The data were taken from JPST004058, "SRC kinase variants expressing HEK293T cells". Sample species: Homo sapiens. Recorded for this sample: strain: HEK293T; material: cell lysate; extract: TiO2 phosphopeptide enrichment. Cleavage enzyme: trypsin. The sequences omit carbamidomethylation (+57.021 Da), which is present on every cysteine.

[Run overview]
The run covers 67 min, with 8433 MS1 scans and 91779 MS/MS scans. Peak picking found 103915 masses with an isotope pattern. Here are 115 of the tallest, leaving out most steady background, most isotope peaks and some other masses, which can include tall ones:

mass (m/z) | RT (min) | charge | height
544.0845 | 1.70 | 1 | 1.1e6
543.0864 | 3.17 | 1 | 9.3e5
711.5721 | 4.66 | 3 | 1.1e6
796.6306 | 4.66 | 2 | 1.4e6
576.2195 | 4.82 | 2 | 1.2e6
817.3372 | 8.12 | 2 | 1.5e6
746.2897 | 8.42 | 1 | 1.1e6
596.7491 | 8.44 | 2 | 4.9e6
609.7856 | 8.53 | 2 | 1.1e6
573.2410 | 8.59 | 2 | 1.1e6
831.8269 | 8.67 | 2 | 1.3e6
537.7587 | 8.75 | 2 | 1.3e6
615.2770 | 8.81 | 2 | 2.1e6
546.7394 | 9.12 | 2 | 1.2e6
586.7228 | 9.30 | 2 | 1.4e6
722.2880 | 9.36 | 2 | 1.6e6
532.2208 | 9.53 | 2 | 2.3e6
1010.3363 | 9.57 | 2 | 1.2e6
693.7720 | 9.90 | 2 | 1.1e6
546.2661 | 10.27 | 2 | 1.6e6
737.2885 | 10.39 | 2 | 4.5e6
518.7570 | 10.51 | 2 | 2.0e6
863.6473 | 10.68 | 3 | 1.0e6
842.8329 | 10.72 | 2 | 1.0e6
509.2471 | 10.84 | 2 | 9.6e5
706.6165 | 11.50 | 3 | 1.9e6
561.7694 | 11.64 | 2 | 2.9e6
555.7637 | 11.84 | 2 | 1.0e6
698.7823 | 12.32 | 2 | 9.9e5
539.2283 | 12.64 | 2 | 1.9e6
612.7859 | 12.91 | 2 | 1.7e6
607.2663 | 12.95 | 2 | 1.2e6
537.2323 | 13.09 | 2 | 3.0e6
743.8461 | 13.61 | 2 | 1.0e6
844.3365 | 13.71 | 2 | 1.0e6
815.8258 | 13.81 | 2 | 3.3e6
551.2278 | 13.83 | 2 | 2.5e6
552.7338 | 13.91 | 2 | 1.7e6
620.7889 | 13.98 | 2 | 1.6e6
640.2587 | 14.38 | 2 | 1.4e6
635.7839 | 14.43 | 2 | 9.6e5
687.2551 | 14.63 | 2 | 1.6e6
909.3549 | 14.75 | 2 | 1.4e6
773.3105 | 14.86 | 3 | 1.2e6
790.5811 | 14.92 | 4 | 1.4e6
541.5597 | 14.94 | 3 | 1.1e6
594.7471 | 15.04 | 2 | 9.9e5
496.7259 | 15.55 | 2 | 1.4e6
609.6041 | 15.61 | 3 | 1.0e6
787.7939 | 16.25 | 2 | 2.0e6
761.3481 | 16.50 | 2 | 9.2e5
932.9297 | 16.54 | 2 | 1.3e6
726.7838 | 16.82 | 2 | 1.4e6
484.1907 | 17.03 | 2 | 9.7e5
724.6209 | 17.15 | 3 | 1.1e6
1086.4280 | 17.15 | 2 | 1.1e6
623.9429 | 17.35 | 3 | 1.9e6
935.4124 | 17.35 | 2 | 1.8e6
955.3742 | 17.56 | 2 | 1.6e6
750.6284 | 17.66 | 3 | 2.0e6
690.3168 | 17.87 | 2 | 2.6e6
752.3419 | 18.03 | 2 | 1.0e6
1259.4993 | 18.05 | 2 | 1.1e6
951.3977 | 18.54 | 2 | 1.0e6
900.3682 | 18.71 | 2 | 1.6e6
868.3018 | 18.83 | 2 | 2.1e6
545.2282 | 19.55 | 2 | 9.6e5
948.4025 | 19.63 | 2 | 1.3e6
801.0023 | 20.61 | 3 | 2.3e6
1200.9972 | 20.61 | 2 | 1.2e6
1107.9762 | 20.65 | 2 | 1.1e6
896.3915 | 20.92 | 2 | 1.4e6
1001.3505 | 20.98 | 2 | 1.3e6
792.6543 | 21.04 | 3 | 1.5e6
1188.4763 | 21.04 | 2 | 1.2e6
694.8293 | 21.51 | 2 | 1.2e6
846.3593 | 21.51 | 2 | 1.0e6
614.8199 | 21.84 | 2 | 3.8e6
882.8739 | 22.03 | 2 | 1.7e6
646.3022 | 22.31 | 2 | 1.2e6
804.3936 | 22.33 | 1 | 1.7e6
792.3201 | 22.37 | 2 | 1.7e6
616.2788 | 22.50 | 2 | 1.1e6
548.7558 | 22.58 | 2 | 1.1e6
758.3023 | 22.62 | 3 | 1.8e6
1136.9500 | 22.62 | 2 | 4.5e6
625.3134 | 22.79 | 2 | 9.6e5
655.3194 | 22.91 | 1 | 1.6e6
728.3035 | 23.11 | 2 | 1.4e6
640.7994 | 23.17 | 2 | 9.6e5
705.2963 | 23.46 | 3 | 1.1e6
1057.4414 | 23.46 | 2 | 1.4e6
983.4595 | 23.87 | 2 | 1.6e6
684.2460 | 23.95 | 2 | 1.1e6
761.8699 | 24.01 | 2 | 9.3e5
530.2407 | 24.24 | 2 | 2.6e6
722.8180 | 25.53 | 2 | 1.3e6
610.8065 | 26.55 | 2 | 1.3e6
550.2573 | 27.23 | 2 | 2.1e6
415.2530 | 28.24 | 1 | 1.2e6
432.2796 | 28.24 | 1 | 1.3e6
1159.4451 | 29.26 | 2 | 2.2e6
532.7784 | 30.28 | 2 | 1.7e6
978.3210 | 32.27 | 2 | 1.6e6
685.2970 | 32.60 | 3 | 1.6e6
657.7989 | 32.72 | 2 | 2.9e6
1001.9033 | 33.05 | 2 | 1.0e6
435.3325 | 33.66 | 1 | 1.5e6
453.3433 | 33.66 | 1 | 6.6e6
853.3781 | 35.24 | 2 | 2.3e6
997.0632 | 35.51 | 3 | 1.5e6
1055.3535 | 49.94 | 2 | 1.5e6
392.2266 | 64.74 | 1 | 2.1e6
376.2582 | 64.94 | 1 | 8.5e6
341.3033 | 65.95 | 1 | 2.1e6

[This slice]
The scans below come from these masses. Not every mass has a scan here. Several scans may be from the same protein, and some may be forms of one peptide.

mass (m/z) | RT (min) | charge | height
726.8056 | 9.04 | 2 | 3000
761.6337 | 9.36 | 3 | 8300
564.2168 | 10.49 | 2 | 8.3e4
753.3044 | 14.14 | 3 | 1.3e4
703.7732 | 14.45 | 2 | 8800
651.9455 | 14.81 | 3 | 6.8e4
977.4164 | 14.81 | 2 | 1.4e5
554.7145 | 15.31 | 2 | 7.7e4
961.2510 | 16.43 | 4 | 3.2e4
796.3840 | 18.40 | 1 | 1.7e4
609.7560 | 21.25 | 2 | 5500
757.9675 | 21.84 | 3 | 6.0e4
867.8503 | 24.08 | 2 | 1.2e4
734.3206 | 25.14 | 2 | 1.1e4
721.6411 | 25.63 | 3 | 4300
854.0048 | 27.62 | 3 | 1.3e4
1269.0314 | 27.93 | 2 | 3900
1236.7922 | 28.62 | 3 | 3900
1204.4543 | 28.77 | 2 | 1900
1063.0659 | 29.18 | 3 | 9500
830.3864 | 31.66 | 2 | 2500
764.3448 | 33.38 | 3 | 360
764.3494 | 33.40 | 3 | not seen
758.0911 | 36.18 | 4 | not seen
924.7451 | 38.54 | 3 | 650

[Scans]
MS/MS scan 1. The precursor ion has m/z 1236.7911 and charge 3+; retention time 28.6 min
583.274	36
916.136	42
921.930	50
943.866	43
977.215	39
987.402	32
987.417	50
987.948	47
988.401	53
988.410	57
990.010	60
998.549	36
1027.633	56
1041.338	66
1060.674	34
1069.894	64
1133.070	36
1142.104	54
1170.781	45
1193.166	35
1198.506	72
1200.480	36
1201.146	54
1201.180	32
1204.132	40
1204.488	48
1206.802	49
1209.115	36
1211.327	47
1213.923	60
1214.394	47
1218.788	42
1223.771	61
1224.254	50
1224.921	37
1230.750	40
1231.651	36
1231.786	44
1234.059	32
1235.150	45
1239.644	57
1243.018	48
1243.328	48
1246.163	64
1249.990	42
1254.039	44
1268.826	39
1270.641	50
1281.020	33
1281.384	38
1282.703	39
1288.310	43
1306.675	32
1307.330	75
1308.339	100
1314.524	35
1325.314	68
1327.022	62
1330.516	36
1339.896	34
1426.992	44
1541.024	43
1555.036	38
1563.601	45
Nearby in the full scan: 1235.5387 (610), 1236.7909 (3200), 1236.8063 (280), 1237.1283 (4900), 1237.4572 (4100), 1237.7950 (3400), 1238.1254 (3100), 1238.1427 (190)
Ions assigned: 583.274 y5, 1200.480 y10, 1314.524 y11, 943.866 y16 2+, 1426.992 b24 2+, 1555.036 b26-NH3 2+, 1204.132 p-H3PO4 3+
Ranking:
- IANS(ph)NNMNKS(ph)ESDQEDNDDINDNDWSYGSEK 20%
- IANS(ph)NNMNKSES(ph)DQEDNDDINDNDWSYGSEK 20%
- IANSNNMNKS(ph)ES(ph)DQEDNDDINDNDWSYGSEK 15%

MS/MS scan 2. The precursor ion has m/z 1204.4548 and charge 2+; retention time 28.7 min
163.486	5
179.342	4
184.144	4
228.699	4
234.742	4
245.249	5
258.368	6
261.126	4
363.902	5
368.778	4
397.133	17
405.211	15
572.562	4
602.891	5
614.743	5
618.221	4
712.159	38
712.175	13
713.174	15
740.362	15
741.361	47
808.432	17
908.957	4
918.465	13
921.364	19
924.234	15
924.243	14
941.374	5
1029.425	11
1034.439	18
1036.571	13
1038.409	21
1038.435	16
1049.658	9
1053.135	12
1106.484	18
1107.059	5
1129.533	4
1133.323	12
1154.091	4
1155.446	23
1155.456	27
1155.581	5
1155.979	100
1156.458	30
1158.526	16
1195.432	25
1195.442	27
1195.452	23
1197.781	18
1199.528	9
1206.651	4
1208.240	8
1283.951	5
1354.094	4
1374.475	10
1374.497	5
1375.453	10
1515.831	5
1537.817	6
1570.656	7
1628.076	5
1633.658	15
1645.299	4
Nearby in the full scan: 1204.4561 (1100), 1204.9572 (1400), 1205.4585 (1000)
Ions assigned: 740.362 y6, 921.364 y7, 1034.439 y8, 1038.409 y17 2+, 712.159 b6, 924.243 b8, 1374.475 b12, 1029.425 y17-H2O 2+, 1155.456 p-H3PO4 2+, 1195.452 p-H2O 2+
Ranking:
- GCDS(ph)PDPDTSYVLT(ph)PHTEEK 60%
- GCDSPDPDTSY(ph)VLT(ph)PHTEEK 10%
- GCDSPDPDTS(ph)YVLT(ph)PHTEEK 10%

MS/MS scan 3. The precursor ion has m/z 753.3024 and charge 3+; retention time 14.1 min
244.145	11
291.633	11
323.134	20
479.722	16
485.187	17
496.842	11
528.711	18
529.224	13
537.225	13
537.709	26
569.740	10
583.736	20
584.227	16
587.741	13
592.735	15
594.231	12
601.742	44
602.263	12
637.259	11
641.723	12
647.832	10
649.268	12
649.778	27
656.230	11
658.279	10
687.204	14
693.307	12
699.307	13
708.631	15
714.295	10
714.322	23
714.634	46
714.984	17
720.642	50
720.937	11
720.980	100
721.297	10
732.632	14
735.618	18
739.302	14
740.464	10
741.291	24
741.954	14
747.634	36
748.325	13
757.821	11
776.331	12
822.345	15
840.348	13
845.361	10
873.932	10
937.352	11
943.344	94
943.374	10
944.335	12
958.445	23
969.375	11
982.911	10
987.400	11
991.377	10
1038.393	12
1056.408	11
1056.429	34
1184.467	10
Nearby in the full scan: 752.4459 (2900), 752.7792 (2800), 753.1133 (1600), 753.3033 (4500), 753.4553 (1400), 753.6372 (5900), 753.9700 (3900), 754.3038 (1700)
Ions assigned: 776.331 y6, 943.344 y7, 1056.429 y8, 528.711 y8 2+, 1184.467 y9, 592.735 y9 2+, 840.348 b7, 987.400 b8, 537.709 b9 2+, 601.742 b10 2+, 658.279 b11 2+, 1056.408 b17 2+, 845.361 y7-H3PO4, 958.445 y8-H3PO4, 1038.393 y8-H2O, 479.722 y8-H3PO4 2+, 583.736 y9-H2O 2+, 584.227 y9-NH3 2+, 822.345 b7-H2O, 969.375 b8-H2O, 485.187 b8-H2O 2+, 649.268 b11-H2O 2+, 649.778 b11-NH3 2+, 720.642 p-H3PO4 3+, 747.634 p-NH3 3+, 720.980 p-H3PO4 3+ isotope
Ranking:
- ETQTHENM(ox)SQLS(ph)EEEQNK 90%

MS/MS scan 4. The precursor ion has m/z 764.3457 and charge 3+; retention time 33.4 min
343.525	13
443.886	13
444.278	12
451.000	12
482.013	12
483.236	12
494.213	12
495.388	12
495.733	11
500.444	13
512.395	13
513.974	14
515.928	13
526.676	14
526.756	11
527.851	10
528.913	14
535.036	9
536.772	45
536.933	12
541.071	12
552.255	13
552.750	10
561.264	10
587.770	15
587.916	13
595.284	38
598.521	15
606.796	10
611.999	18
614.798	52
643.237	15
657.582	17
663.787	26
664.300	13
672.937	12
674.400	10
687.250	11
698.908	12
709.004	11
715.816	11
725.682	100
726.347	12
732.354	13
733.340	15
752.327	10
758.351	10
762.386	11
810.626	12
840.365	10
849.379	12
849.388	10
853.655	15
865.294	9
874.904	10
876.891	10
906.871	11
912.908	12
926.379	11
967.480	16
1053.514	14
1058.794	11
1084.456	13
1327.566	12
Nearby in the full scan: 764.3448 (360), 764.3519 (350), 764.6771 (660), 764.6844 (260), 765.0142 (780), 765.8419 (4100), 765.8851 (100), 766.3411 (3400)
Ions assigned: 444.278 y4, 674.400 y6, 536.772 y10 2+, 663.787 y12 2+, 595.284 b5, 483.236 b9 2+, 526.756 b10 2+, 614.798 y12-H3PO4 2+, 840.365 y16-NH3 2+, 849.379 b8-NH3, 561.264 b11-H3PO4 2+, 758.351 p-H2O 3+
Ranking:
- TEHQVPSSVSS(ph)PDDAMVSPLK 60%

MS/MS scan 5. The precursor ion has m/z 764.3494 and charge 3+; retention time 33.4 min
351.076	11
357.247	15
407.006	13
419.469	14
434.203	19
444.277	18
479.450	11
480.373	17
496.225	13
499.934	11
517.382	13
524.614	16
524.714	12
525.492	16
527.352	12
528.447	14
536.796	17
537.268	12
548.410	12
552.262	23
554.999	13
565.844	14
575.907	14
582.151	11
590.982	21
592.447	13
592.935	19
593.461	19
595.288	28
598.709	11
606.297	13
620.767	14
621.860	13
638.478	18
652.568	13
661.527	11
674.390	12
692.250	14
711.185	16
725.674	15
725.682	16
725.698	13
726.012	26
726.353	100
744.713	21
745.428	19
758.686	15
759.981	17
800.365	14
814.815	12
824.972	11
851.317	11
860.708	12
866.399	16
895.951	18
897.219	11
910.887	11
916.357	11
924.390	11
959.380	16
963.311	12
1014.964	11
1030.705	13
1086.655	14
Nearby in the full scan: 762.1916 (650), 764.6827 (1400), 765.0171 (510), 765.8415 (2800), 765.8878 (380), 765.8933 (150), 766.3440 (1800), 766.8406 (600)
Ions assigned: 357.247 y3, 444.277 y4, 674.390 y6, 745.428 y7, 800.365 y15 2+, 595.288 b5, 866.399 b8, 924.390 b17 2+, 959.380 b18-NH3 2+, 758.686 p-NH3 3+
Ranking:
- TEHQVPSSVSS(ph)PDDAMVSPLK 40%
- TEHQVPSSVS(ph)SPDDAMVSPLK 20%

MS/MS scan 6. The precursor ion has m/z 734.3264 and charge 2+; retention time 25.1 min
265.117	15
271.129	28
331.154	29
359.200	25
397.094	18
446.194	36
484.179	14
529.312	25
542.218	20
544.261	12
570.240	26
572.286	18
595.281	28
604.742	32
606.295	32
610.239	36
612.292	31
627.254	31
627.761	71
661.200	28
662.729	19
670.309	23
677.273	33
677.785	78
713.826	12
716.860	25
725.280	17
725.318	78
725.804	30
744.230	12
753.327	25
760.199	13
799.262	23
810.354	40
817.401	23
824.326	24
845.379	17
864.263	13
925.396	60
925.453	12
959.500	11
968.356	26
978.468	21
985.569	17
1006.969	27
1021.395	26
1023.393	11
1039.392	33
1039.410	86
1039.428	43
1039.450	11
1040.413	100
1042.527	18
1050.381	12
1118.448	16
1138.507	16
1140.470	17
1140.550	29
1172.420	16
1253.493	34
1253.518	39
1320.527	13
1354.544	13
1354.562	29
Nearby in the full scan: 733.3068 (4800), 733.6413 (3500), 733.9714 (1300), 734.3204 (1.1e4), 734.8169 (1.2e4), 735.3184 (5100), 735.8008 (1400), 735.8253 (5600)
Ions assigned: 753.327 y5, 810.354 y6, 1039.410 y8, 1253.518 y10, 627.254 y10 2+, 1354.562 y11, 677.785 y11 2+, 544.261 b5, 1021.395 y8-H2O, 725.318 p-H2O 2+, 725.804 p-NH3 2+, 1040.413 y8 isotope
Ranking:
- ITDVDNGY(ph)YTVK 60%
- ITDVDNGYY(ph)TVK 40%

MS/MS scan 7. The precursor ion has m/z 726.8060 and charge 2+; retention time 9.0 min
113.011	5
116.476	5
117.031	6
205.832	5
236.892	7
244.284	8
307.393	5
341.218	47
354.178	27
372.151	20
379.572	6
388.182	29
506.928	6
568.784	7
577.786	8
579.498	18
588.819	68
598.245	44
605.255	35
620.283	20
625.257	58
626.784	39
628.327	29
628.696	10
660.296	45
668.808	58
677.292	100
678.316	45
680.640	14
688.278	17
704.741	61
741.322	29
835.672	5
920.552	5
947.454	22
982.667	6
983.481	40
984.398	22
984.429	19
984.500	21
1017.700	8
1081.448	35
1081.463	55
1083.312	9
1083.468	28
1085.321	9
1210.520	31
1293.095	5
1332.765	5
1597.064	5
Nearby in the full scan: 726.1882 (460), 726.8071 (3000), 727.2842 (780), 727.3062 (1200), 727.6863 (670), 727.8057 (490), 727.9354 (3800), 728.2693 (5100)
Ions assigned: 741.322 y6, 984.398 y8, 1081.463 y9, 605.255 y10 2+, 372.151 b3, 598.245 b5, 983.481 y9-H3PO4
Ranking:
- ENQPENSQTPT(ph)K 60%
- ENQPENSQT(ph)PTK 25%
- ENQPENS(ph)QTPTK 5%

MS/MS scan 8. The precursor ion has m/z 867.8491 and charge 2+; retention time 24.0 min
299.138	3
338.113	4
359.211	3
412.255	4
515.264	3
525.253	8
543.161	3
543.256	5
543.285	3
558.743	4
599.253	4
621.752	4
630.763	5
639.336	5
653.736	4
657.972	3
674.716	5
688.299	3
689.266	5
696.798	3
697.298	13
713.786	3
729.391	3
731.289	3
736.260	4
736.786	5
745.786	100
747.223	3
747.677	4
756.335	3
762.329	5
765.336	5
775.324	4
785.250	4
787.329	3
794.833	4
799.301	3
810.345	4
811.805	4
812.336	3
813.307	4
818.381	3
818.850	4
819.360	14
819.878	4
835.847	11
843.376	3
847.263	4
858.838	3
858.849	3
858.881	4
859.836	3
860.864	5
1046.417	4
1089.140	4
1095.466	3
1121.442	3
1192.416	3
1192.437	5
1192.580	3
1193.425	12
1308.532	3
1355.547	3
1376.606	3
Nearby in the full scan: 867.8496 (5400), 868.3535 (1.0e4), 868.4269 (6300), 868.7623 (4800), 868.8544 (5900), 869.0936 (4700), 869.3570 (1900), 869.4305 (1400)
Ions assigned: 359.211 y3, 689.266 y5, 1192.437 y10, 653.736 y11 2+, 745.786 y13 2+, 543.256 b5, 1046.417 b10, 696.798 y13-H3PO4 2+, 713.786 y13-CH4SO 2+, 736.786 y13-H2O 2+, 762.329 y14-H3PO4 2+, 525.253 b5-H2O, 515.264 a5, 818.850 p-H3PO4 2+, 835.847 p-CH4SO 2+, 858.838 p-H2O 2+
Ranking:
- LMPSNPDSGM(ox)YS(ph)PSR 25%

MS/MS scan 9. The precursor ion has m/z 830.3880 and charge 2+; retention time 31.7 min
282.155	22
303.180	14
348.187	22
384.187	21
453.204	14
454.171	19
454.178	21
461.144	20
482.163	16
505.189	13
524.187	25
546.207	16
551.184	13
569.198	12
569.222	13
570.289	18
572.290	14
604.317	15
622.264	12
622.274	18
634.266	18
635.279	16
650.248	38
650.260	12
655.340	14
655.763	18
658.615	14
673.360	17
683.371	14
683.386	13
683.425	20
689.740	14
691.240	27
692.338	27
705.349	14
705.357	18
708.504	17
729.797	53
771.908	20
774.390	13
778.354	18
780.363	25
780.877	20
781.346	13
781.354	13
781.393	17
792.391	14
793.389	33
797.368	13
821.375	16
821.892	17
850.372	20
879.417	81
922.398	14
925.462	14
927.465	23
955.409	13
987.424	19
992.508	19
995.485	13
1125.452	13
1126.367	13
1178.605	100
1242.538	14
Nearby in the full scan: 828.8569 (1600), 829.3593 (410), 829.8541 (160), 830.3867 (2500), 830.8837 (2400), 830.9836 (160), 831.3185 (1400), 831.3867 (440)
Ions assigned: 303.180 y2, 705.349 y6, 792.391 y7, 879.417 y8, 992.508 y9, 1178.605 y11, 482.163 b5, 569.198 b6, 781.346 b8, 955.409 b10, 1242.538 b13, 384.187 b5-H3PO4, 551.184 b6-H2O, 570.289 b7-H3PO4, 650.260 b7-H2O, 683.371 b8-H3PO4, 850.372 b9-H2O, 454.171 a5, 781.393 p-H3PO4 2+, 821.375 p-H2O 2+
Ranking:
- S(ph)GSGISVISSTSVDQR 50%
- SGS(ph)GISVISSTSVDQR 50%

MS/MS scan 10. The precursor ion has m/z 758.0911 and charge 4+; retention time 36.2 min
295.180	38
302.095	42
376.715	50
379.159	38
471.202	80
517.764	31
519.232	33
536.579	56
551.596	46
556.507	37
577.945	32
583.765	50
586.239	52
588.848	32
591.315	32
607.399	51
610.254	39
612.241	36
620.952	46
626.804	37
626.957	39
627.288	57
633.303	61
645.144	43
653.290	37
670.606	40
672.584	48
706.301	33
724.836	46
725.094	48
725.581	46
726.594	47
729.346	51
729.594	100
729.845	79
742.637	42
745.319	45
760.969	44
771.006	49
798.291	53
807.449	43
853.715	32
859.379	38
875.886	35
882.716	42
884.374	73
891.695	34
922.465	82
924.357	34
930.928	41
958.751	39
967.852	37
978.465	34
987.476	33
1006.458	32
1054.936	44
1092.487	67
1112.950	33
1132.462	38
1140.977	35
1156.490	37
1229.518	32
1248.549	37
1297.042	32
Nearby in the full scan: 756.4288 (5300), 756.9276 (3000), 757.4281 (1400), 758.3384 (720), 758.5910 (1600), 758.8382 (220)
Ions assigned: 807.449 y7, 922.465 y8, 583.765 y10 2+, 987.476 y17 2+, 745.319 y13-H2O 2+, 978.465 y17-H2O 2+
Ranking:
- EKENGFSS(ph)PPQIKDEPEDDGYFVPPK 40%
- EKENGFS(ph)SPPQIKDEPEDDGYFVPPK 15%

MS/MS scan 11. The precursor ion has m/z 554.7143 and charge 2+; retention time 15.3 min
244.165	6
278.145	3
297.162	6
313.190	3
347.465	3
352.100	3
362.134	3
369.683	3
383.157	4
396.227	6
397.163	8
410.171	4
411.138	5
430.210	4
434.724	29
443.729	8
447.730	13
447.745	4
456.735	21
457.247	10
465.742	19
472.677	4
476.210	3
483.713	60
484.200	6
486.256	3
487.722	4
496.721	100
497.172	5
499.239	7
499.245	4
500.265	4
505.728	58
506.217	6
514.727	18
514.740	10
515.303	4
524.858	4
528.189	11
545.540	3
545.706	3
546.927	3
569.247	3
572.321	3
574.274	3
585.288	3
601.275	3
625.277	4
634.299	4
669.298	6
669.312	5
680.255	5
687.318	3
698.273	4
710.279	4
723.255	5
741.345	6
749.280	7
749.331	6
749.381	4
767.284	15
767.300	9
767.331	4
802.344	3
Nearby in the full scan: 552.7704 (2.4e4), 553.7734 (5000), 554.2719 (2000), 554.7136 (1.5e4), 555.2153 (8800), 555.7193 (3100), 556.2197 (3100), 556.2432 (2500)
Ions assigned: 244.165 y2, 411.138 b3, 698.273 b5, 313.190 y3-H3PO4, 767.300 y6-H2O, 499.239 b4-H3PO4, 680.255 b5-H2O, 767.284 b6-H3PO4, 505.728 p-H3PO4 2+, 545.706 p-H2O 2+
Ranking:
- S(ph)RSWTS(ph)PK 45%
- SRS(ph)WTS(ph)PK 45%

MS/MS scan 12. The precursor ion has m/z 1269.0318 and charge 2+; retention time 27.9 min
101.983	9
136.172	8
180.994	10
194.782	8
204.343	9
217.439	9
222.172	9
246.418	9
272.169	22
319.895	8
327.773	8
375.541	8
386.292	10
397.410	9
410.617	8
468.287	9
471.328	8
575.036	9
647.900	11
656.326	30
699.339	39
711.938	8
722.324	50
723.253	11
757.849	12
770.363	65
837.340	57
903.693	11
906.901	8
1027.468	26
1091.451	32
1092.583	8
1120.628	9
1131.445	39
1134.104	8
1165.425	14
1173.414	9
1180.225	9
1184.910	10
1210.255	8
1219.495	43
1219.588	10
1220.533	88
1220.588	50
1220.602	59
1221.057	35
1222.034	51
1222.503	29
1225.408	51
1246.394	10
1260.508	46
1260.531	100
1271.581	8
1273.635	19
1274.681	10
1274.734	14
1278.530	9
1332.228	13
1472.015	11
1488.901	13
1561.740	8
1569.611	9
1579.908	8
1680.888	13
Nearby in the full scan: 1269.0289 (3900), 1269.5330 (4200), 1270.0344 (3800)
Ions assigned: 272.169 y2, 468.287 y4, 722.324 y6, 837.340 y7, 699.339 b7, 770.363 b8, 1027.468 b10, 1260.531 p-NH3 2+
Ranking:
- NLEEAAAAEQGGGCDQVDSS(ph)PVPR 80%
- NLEEAAAAEQGGGCDQVDS(ph)SPVPR 5%

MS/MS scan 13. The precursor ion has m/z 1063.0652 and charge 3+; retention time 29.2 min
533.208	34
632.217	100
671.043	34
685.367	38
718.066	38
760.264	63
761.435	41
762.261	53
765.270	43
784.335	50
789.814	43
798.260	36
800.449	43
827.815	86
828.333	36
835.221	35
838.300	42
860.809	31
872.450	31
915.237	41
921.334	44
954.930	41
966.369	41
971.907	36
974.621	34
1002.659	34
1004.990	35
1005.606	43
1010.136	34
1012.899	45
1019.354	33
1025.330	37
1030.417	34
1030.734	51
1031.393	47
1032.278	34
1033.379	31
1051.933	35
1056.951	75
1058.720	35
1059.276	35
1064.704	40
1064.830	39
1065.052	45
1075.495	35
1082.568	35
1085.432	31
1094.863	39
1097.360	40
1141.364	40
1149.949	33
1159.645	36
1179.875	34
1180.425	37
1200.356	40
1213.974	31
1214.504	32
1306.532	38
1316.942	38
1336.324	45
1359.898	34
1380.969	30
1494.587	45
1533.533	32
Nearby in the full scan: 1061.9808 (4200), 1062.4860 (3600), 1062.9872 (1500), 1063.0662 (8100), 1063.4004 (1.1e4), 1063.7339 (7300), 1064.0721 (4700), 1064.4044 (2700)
Ions assigned: 685.367 y6, 827.815 y14 2+, 1213.974 y20 2+, 632.217 b5, 1019.354 b8, 1533.533 b12, 971.907 y17-H3PO4 2+, 1030.417 p-H3PO4 3+
Ranking:
- NHS(ph)VNEEEQEEQGEGS(ph)EDEWEQVGPR 60%

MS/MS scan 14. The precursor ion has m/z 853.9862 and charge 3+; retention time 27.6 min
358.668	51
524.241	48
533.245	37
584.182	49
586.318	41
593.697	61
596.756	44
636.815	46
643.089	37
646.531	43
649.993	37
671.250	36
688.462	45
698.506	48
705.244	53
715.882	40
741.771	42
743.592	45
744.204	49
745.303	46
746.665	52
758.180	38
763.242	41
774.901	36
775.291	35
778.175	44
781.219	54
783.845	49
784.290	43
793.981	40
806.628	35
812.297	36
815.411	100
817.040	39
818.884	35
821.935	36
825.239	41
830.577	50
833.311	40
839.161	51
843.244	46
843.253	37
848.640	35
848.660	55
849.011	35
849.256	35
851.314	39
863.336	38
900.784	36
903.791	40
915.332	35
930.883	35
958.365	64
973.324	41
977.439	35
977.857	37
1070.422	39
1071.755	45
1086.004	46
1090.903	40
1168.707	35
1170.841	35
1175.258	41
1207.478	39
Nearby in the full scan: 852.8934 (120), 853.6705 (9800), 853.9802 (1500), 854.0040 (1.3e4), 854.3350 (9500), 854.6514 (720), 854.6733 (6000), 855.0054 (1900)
Ions assigned: 671.250 y11-NH3 2+, 833.311 b8-H3PO4
Ranking:
- GRSSES(ph)SCGVDGDY(ph)EDAELNPR 10%
- GRSS(ph)ESSCGVDGDY(ph)EDAELNPR 10%
- GRS(ph)SESSCGVDGDY(ph)EDAELNPR 10%
- GRSSESS(ph)CGVDGDY(ph)EDAELNPR 10%

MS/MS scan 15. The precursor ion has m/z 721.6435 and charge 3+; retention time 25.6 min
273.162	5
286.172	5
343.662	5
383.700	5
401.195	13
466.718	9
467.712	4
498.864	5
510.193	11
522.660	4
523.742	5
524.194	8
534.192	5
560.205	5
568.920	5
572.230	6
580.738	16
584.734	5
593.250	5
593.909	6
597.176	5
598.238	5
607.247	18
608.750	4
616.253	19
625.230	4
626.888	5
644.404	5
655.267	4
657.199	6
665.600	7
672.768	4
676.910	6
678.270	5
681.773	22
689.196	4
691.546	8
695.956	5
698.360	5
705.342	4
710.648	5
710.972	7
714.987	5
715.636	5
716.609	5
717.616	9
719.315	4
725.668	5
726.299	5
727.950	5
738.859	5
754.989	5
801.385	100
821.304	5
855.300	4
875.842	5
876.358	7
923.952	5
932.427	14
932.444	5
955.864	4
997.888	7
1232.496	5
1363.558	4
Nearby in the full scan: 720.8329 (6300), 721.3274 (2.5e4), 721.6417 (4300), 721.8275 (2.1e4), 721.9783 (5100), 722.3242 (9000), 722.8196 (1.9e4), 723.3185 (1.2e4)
Ions assigned: 801.385 y8, 401.195 y8 2+, 932.427 y9, 466.718 y9 2+, 524.194 b8 2+, 580.738 b9 2+, 616.253 b10 2+, 681.773 b11 2+, 343.662 y7-H2O 2+, 607.247 b10-H2O 2+, 672.768 b11-H2O 2+, 715.636 p-H2O 3+
Ranking:
- SSNREY(ph)ETLAMPEGSQAGR 40%
- S(ph)SNREYETLAMPEGSQAGR 10%

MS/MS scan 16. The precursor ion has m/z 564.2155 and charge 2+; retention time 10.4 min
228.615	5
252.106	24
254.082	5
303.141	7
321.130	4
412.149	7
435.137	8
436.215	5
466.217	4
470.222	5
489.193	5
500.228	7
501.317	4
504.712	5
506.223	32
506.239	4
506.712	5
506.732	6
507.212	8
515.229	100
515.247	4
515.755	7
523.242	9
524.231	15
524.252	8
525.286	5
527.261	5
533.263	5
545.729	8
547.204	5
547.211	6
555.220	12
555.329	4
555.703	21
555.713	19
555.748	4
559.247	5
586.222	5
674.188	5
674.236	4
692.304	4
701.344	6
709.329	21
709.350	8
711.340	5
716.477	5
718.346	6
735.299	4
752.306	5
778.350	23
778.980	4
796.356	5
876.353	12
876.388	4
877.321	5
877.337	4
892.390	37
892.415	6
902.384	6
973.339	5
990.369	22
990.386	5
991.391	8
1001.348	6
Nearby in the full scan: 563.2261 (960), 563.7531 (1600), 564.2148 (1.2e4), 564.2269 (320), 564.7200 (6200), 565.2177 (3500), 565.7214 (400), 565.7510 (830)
Ions assigned: 436.215 y4, 523.242 y5, 709.329 y6, 990.369 y8, 252.106 b2, 506.223 y5-NH3, 692.304 y6-NH3, 778.350 y7-H3PO4, 892.390 y8-H3PO4, 973.339 y8-NH3, 321.130 b3-H3PO4, 507.212 b4-H3PO4, 515.229 p-H3PO4 2+, 555.220 p-H2O 2+, 555.703 p-NH3 2+
Ranking:
- HNS(ph)WSSSSR 99%

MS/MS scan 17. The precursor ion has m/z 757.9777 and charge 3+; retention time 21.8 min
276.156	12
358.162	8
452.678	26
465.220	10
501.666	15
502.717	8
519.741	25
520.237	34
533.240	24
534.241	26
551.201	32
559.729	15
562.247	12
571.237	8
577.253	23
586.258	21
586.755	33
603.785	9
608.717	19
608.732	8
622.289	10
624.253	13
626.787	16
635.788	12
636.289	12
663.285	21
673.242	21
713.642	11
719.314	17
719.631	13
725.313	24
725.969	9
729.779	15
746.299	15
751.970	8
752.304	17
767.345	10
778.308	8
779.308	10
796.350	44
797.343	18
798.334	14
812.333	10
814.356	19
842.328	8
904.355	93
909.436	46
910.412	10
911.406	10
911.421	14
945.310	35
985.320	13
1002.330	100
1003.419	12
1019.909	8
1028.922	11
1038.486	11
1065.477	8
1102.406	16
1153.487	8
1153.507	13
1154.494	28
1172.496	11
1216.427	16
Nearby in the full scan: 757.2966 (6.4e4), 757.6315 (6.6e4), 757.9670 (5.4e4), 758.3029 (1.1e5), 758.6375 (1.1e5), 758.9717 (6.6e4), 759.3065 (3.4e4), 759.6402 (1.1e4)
Ions assigned: 276.156 y2, 534.241 y4, 663.285 y5, 778.308 y6, 945.310 y7, 1002.330 y8, 501.666 y8 2+, 551.201 y9 2+, 1216.427 y10, 608.717 y10 2+, 673.242 y11 2+, 729.779 y12 2+, 904.355 y8-H3PO4, 452.678 y8-H3PO4 2+, 1003.419 y9-H3PO4, 559.729 y10-H3PO4 2+, 624.253 y11-H3PO4 2+, 752.304 p-NH3 3+, 358.162 internal IED
Ranking:
- ESKDKPEIEDVGS(ph)DEEEEK 90%

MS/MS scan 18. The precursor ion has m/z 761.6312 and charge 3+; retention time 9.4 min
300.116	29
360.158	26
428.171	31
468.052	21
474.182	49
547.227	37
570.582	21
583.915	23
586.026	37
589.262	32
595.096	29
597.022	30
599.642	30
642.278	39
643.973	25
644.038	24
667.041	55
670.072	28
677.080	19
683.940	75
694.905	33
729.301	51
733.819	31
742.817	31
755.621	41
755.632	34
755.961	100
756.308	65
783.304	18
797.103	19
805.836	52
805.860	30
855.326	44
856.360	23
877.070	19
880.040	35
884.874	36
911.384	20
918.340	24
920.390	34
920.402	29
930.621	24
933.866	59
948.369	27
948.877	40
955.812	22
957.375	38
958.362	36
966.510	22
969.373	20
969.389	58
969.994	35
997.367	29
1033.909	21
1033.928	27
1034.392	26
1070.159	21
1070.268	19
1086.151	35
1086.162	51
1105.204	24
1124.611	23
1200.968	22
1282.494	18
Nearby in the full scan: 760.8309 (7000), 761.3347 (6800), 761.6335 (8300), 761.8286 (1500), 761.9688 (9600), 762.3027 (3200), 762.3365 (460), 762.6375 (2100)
Ions assigned: 933.866 y17 2+, 969.389 y18 2+, 1033.909 y19 2+, 474.182 b5, 733.819 y13-H3PO4 2+, 805.836 y15-H3PO4 2+, 856.360 y16-H3PO4 2+, 884.874 y17-H3PO4 2+, 920.402 y18-H3PO4 2+, 957.375 b19-H3PO4 2+, 997.367 b19-H2O 2+, 755.632 p-H2O 3+, 755.961 p-NH3 3+
Ranking:
- ESEAGTGSSEHEDGEREGS(ph)PR 40%
- ESEAGTGSS(ph)EHEDGEREGSPR 25%
- ESEAGTGS(ph)SEHEDGEREGSPR 25%

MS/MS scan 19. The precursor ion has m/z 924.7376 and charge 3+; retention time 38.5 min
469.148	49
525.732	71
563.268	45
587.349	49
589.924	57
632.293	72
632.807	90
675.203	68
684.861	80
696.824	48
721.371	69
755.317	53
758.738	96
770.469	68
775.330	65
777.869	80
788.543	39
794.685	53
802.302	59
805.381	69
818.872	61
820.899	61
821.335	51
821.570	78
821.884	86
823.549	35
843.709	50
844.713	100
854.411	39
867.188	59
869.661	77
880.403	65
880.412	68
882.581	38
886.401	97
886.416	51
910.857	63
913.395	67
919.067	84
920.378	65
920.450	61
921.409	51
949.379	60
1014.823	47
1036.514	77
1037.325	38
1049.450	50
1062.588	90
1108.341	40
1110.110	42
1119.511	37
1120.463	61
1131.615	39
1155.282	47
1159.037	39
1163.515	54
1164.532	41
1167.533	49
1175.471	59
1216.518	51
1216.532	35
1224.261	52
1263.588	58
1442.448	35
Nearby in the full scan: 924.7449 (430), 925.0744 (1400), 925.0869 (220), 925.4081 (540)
Ions assigned: 587.349 y5, 1263.588 y11, 632.293 y11 2+, 696.824 y12 2+, 1119.511 y19 2+, 843.709 y22 3+, 755.317 b13 2+, 1216.518 b21 2+, 1167.533 b21-H3PO4 2+, 919.067 p-NH3 3+
Ranking:
- ENGFSS(ph)PPQIKDEPEDDGYFVPPK 45%
- ENGFS(ph)SPPQIKDEPEDDGYFVPPK 15%

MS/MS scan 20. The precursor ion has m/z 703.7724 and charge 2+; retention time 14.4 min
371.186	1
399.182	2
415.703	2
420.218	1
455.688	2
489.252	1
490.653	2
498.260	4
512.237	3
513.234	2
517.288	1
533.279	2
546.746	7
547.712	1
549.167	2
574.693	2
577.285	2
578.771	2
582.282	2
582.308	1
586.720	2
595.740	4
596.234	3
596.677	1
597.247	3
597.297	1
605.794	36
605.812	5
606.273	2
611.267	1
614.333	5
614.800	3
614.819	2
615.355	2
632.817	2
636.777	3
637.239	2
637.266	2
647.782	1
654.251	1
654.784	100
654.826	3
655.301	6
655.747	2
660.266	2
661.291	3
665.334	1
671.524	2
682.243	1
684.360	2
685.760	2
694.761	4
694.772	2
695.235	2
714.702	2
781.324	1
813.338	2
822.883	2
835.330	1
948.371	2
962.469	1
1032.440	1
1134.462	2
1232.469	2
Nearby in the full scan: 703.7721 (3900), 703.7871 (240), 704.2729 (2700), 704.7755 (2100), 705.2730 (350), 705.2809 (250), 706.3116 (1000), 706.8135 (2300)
Ions assigned: 517.288 y4, 614.333 y5, 781.324 y6, 455.688 y7 2+, 512.237 y8 2+, 595.740 y9 2+, 660.266 y10 2+, 546.746 y9-H3PO4 2+, 586.720 y9-H2O 2+, 611.267 y10-H3PO4 2+, 399.182 b4-H3PO4, 695.235 b6-H3PO4, 948.371 b8-H3PO4, 1134.462 b10-H3PO4, 654.784 p-H3PO4 2+, 694.761 p-H2O 2+
Ranking:
- SES(ph)LES(ph)PRGER 95%

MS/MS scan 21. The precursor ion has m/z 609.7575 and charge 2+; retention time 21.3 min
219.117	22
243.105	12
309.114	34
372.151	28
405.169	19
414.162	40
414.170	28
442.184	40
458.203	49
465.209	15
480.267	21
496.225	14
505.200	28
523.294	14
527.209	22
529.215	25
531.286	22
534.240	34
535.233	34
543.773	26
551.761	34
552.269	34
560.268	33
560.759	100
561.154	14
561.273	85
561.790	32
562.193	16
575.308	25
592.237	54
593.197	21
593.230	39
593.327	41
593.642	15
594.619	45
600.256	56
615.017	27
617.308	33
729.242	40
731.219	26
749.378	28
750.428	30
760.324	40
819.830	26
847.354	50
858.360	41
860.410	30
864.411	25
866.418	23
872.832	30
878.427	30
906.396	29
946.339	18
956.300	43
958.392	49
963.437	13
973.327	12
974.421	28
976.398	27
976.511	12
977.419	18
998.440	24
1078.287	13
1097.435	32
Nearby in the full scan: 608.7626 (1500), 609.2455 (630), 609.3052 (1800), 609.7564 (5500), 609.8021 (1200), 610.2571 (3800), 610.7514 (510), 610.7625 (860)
Ions assigned: 593.327 y5, 760.324 y6, 847.354 y7, 976.398 y8, 243.105 b2, 372.151 b3, 973.327 b8, 749.378 y7-H3PO4, 878.427 y8-H3PO4, 958.392 y8-H2O, 956.300 b8-NH3, 974.421 b9-H3PO4, 560.759 p-H3PO4 2+
Ranking:
- NQESS(ph)FEAVK 85%
- NQES(ph)SFEAVK 10%

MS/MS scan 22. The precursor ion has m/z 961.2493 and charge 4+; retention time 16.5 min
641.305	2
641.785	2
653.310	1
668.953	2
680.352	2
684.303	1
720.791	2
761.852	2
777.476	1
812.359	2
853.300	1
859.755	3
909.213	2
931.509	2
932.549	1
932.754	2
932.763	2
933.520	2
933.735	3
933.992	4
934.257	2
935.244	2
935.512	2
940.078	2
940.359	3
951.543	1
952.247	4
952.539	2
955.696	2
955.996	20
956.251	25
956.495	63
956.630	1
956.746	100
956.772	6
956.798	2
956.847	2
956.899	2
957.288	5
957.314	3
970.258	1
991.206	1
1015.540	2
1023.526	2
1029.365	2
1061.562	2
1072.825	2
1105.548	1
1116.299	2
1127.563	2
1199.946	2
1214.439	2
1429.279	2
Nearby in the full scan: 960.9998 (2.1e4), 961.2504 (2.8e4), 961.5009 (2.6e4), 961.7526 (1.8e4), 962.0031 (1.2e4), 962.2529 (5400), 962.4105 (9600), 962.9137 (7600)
Ions assigned: none made
Ranking: unidentified

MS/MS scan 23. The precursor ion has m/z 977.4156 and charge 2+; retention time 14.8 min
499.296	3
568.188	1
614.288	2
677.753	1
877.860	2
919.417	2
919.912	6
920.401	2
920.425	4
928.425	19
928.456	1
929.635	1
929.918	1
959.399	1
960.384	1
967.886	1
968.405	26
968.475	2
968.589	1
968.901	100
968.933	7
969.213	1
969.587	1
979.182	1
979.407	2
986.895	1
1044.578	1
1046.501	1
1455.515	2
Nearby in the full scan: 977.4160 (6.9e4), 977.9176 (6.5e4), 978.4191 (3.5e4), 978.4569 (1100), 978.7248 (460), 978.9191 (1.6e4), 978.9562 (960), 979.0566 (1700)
Ions assigned: 499.296 y4, 877.860 y14 2+, 614.288 b5, 959.399 b8, 1455.515 b12, 928.425 p-H3PO4 2+, 968.405 p-H2O 2+, 968.901 p-NH3 2+
Ranking:
- QAREESEES(ph)EAEPVQR 85%

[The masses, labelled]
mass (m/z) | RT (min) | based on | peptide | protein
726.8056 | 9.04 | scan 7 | ENQPENSQTPT(ph)K (site uncertain) | CDC20
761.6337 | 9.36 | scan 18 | ESEAGTGSSEHEDGEREGS(ph)PR (site uncertain) | DMXL2
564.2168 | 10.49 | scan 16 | HNS(ph)WSSSSR | EDC3
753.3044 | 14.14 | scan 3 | ETQTHENM(ox)SQLS(ph)EEEQNK | SLC4A1AP
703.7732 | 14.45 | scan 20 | SES(ph)LES(ph)PRGER | ARHGEF2
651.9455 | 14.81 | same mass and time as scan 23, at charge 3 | QAREESEES(ph)EAEPVQR | HIRIP3
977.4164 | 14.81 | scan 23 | QAREESEES(ph)EAEPVQR | HIRIP3
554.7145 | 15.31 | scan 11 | S(ph)RSWTS(ph)PK (site uncertain) | SRSF10
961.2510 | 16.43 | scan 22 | unknown | -
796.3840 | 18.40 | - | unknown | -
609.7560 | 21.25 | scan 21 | NQESS(ph)FEAVK (site uncertain) | RNF168
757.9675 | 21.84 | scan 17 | ESKDKPEIEDVGS(ph)DEEEEK | HSP90AA2P
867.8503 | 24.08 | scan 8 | LMPSNPDSGM(ox)YS(ph)PSR (only a guess) | ARID1A, if the peptide is right
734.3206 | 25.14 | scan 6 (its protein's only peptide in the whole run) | ITDVDNGY(ph)YTVK (site uncertain) | ZGPAT (rests on one peptide)
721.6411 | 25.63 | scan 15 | SSNREY(ph)ETLAMPEGSQAGR (only a guess) | TTF1, if the peptide is right
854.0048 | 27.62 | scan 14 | GRSSES(ph)SCGVDGDY(ph)EDAELNPR (only a guess) | BCR, if the peptide is right
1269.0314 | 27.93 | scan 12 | NLEEAAAAEQGGGCDQVDSS(ph)PVPR (site uncertain) | LEMD3
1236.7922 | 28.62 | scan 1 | IANS(ph)NNMNKS(ph)ESDQEDNDDINDNDWSYGSEK (only a guess) | ATXN7L3, if the peptide is right
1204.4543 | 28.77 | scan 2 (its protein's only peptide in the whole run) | GCDS(ph)PDPDTSYVLT(ph)PHTEEK (uncertain) | MEF2A, if the peptide is right (rests on one peptide)
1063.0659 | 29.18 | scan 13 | NHS(ph)VNEEEQEEQGEGS(ph)EDEWEQVGPR (uncertain) | USP10, if the peptide is right
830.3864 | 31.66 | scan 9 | S(ph)GSGISVISSTSVDQR (site uncertain) | ITSN1
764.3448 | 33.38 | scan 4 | TEHQVPSSVSS(ph)PDDAMVSPLK (uncertain) | COBLL1, if the peptide is right
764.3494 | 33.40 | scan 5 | TEHQVPSSVSS(ph)PDDAMVSPLK (only a guess) | COBLL1, if the peptide is right
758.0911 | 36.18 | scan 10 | EKENGFSS(ph)PPQIKDEPEDDGYFVPPK (only a guess) | TOP1, if the peptide is right
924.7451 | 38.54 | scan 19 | ENGFSS(ph)PPQIKDEPEDDGYFVPPK (only a guess) | TOP1, if the peptide is right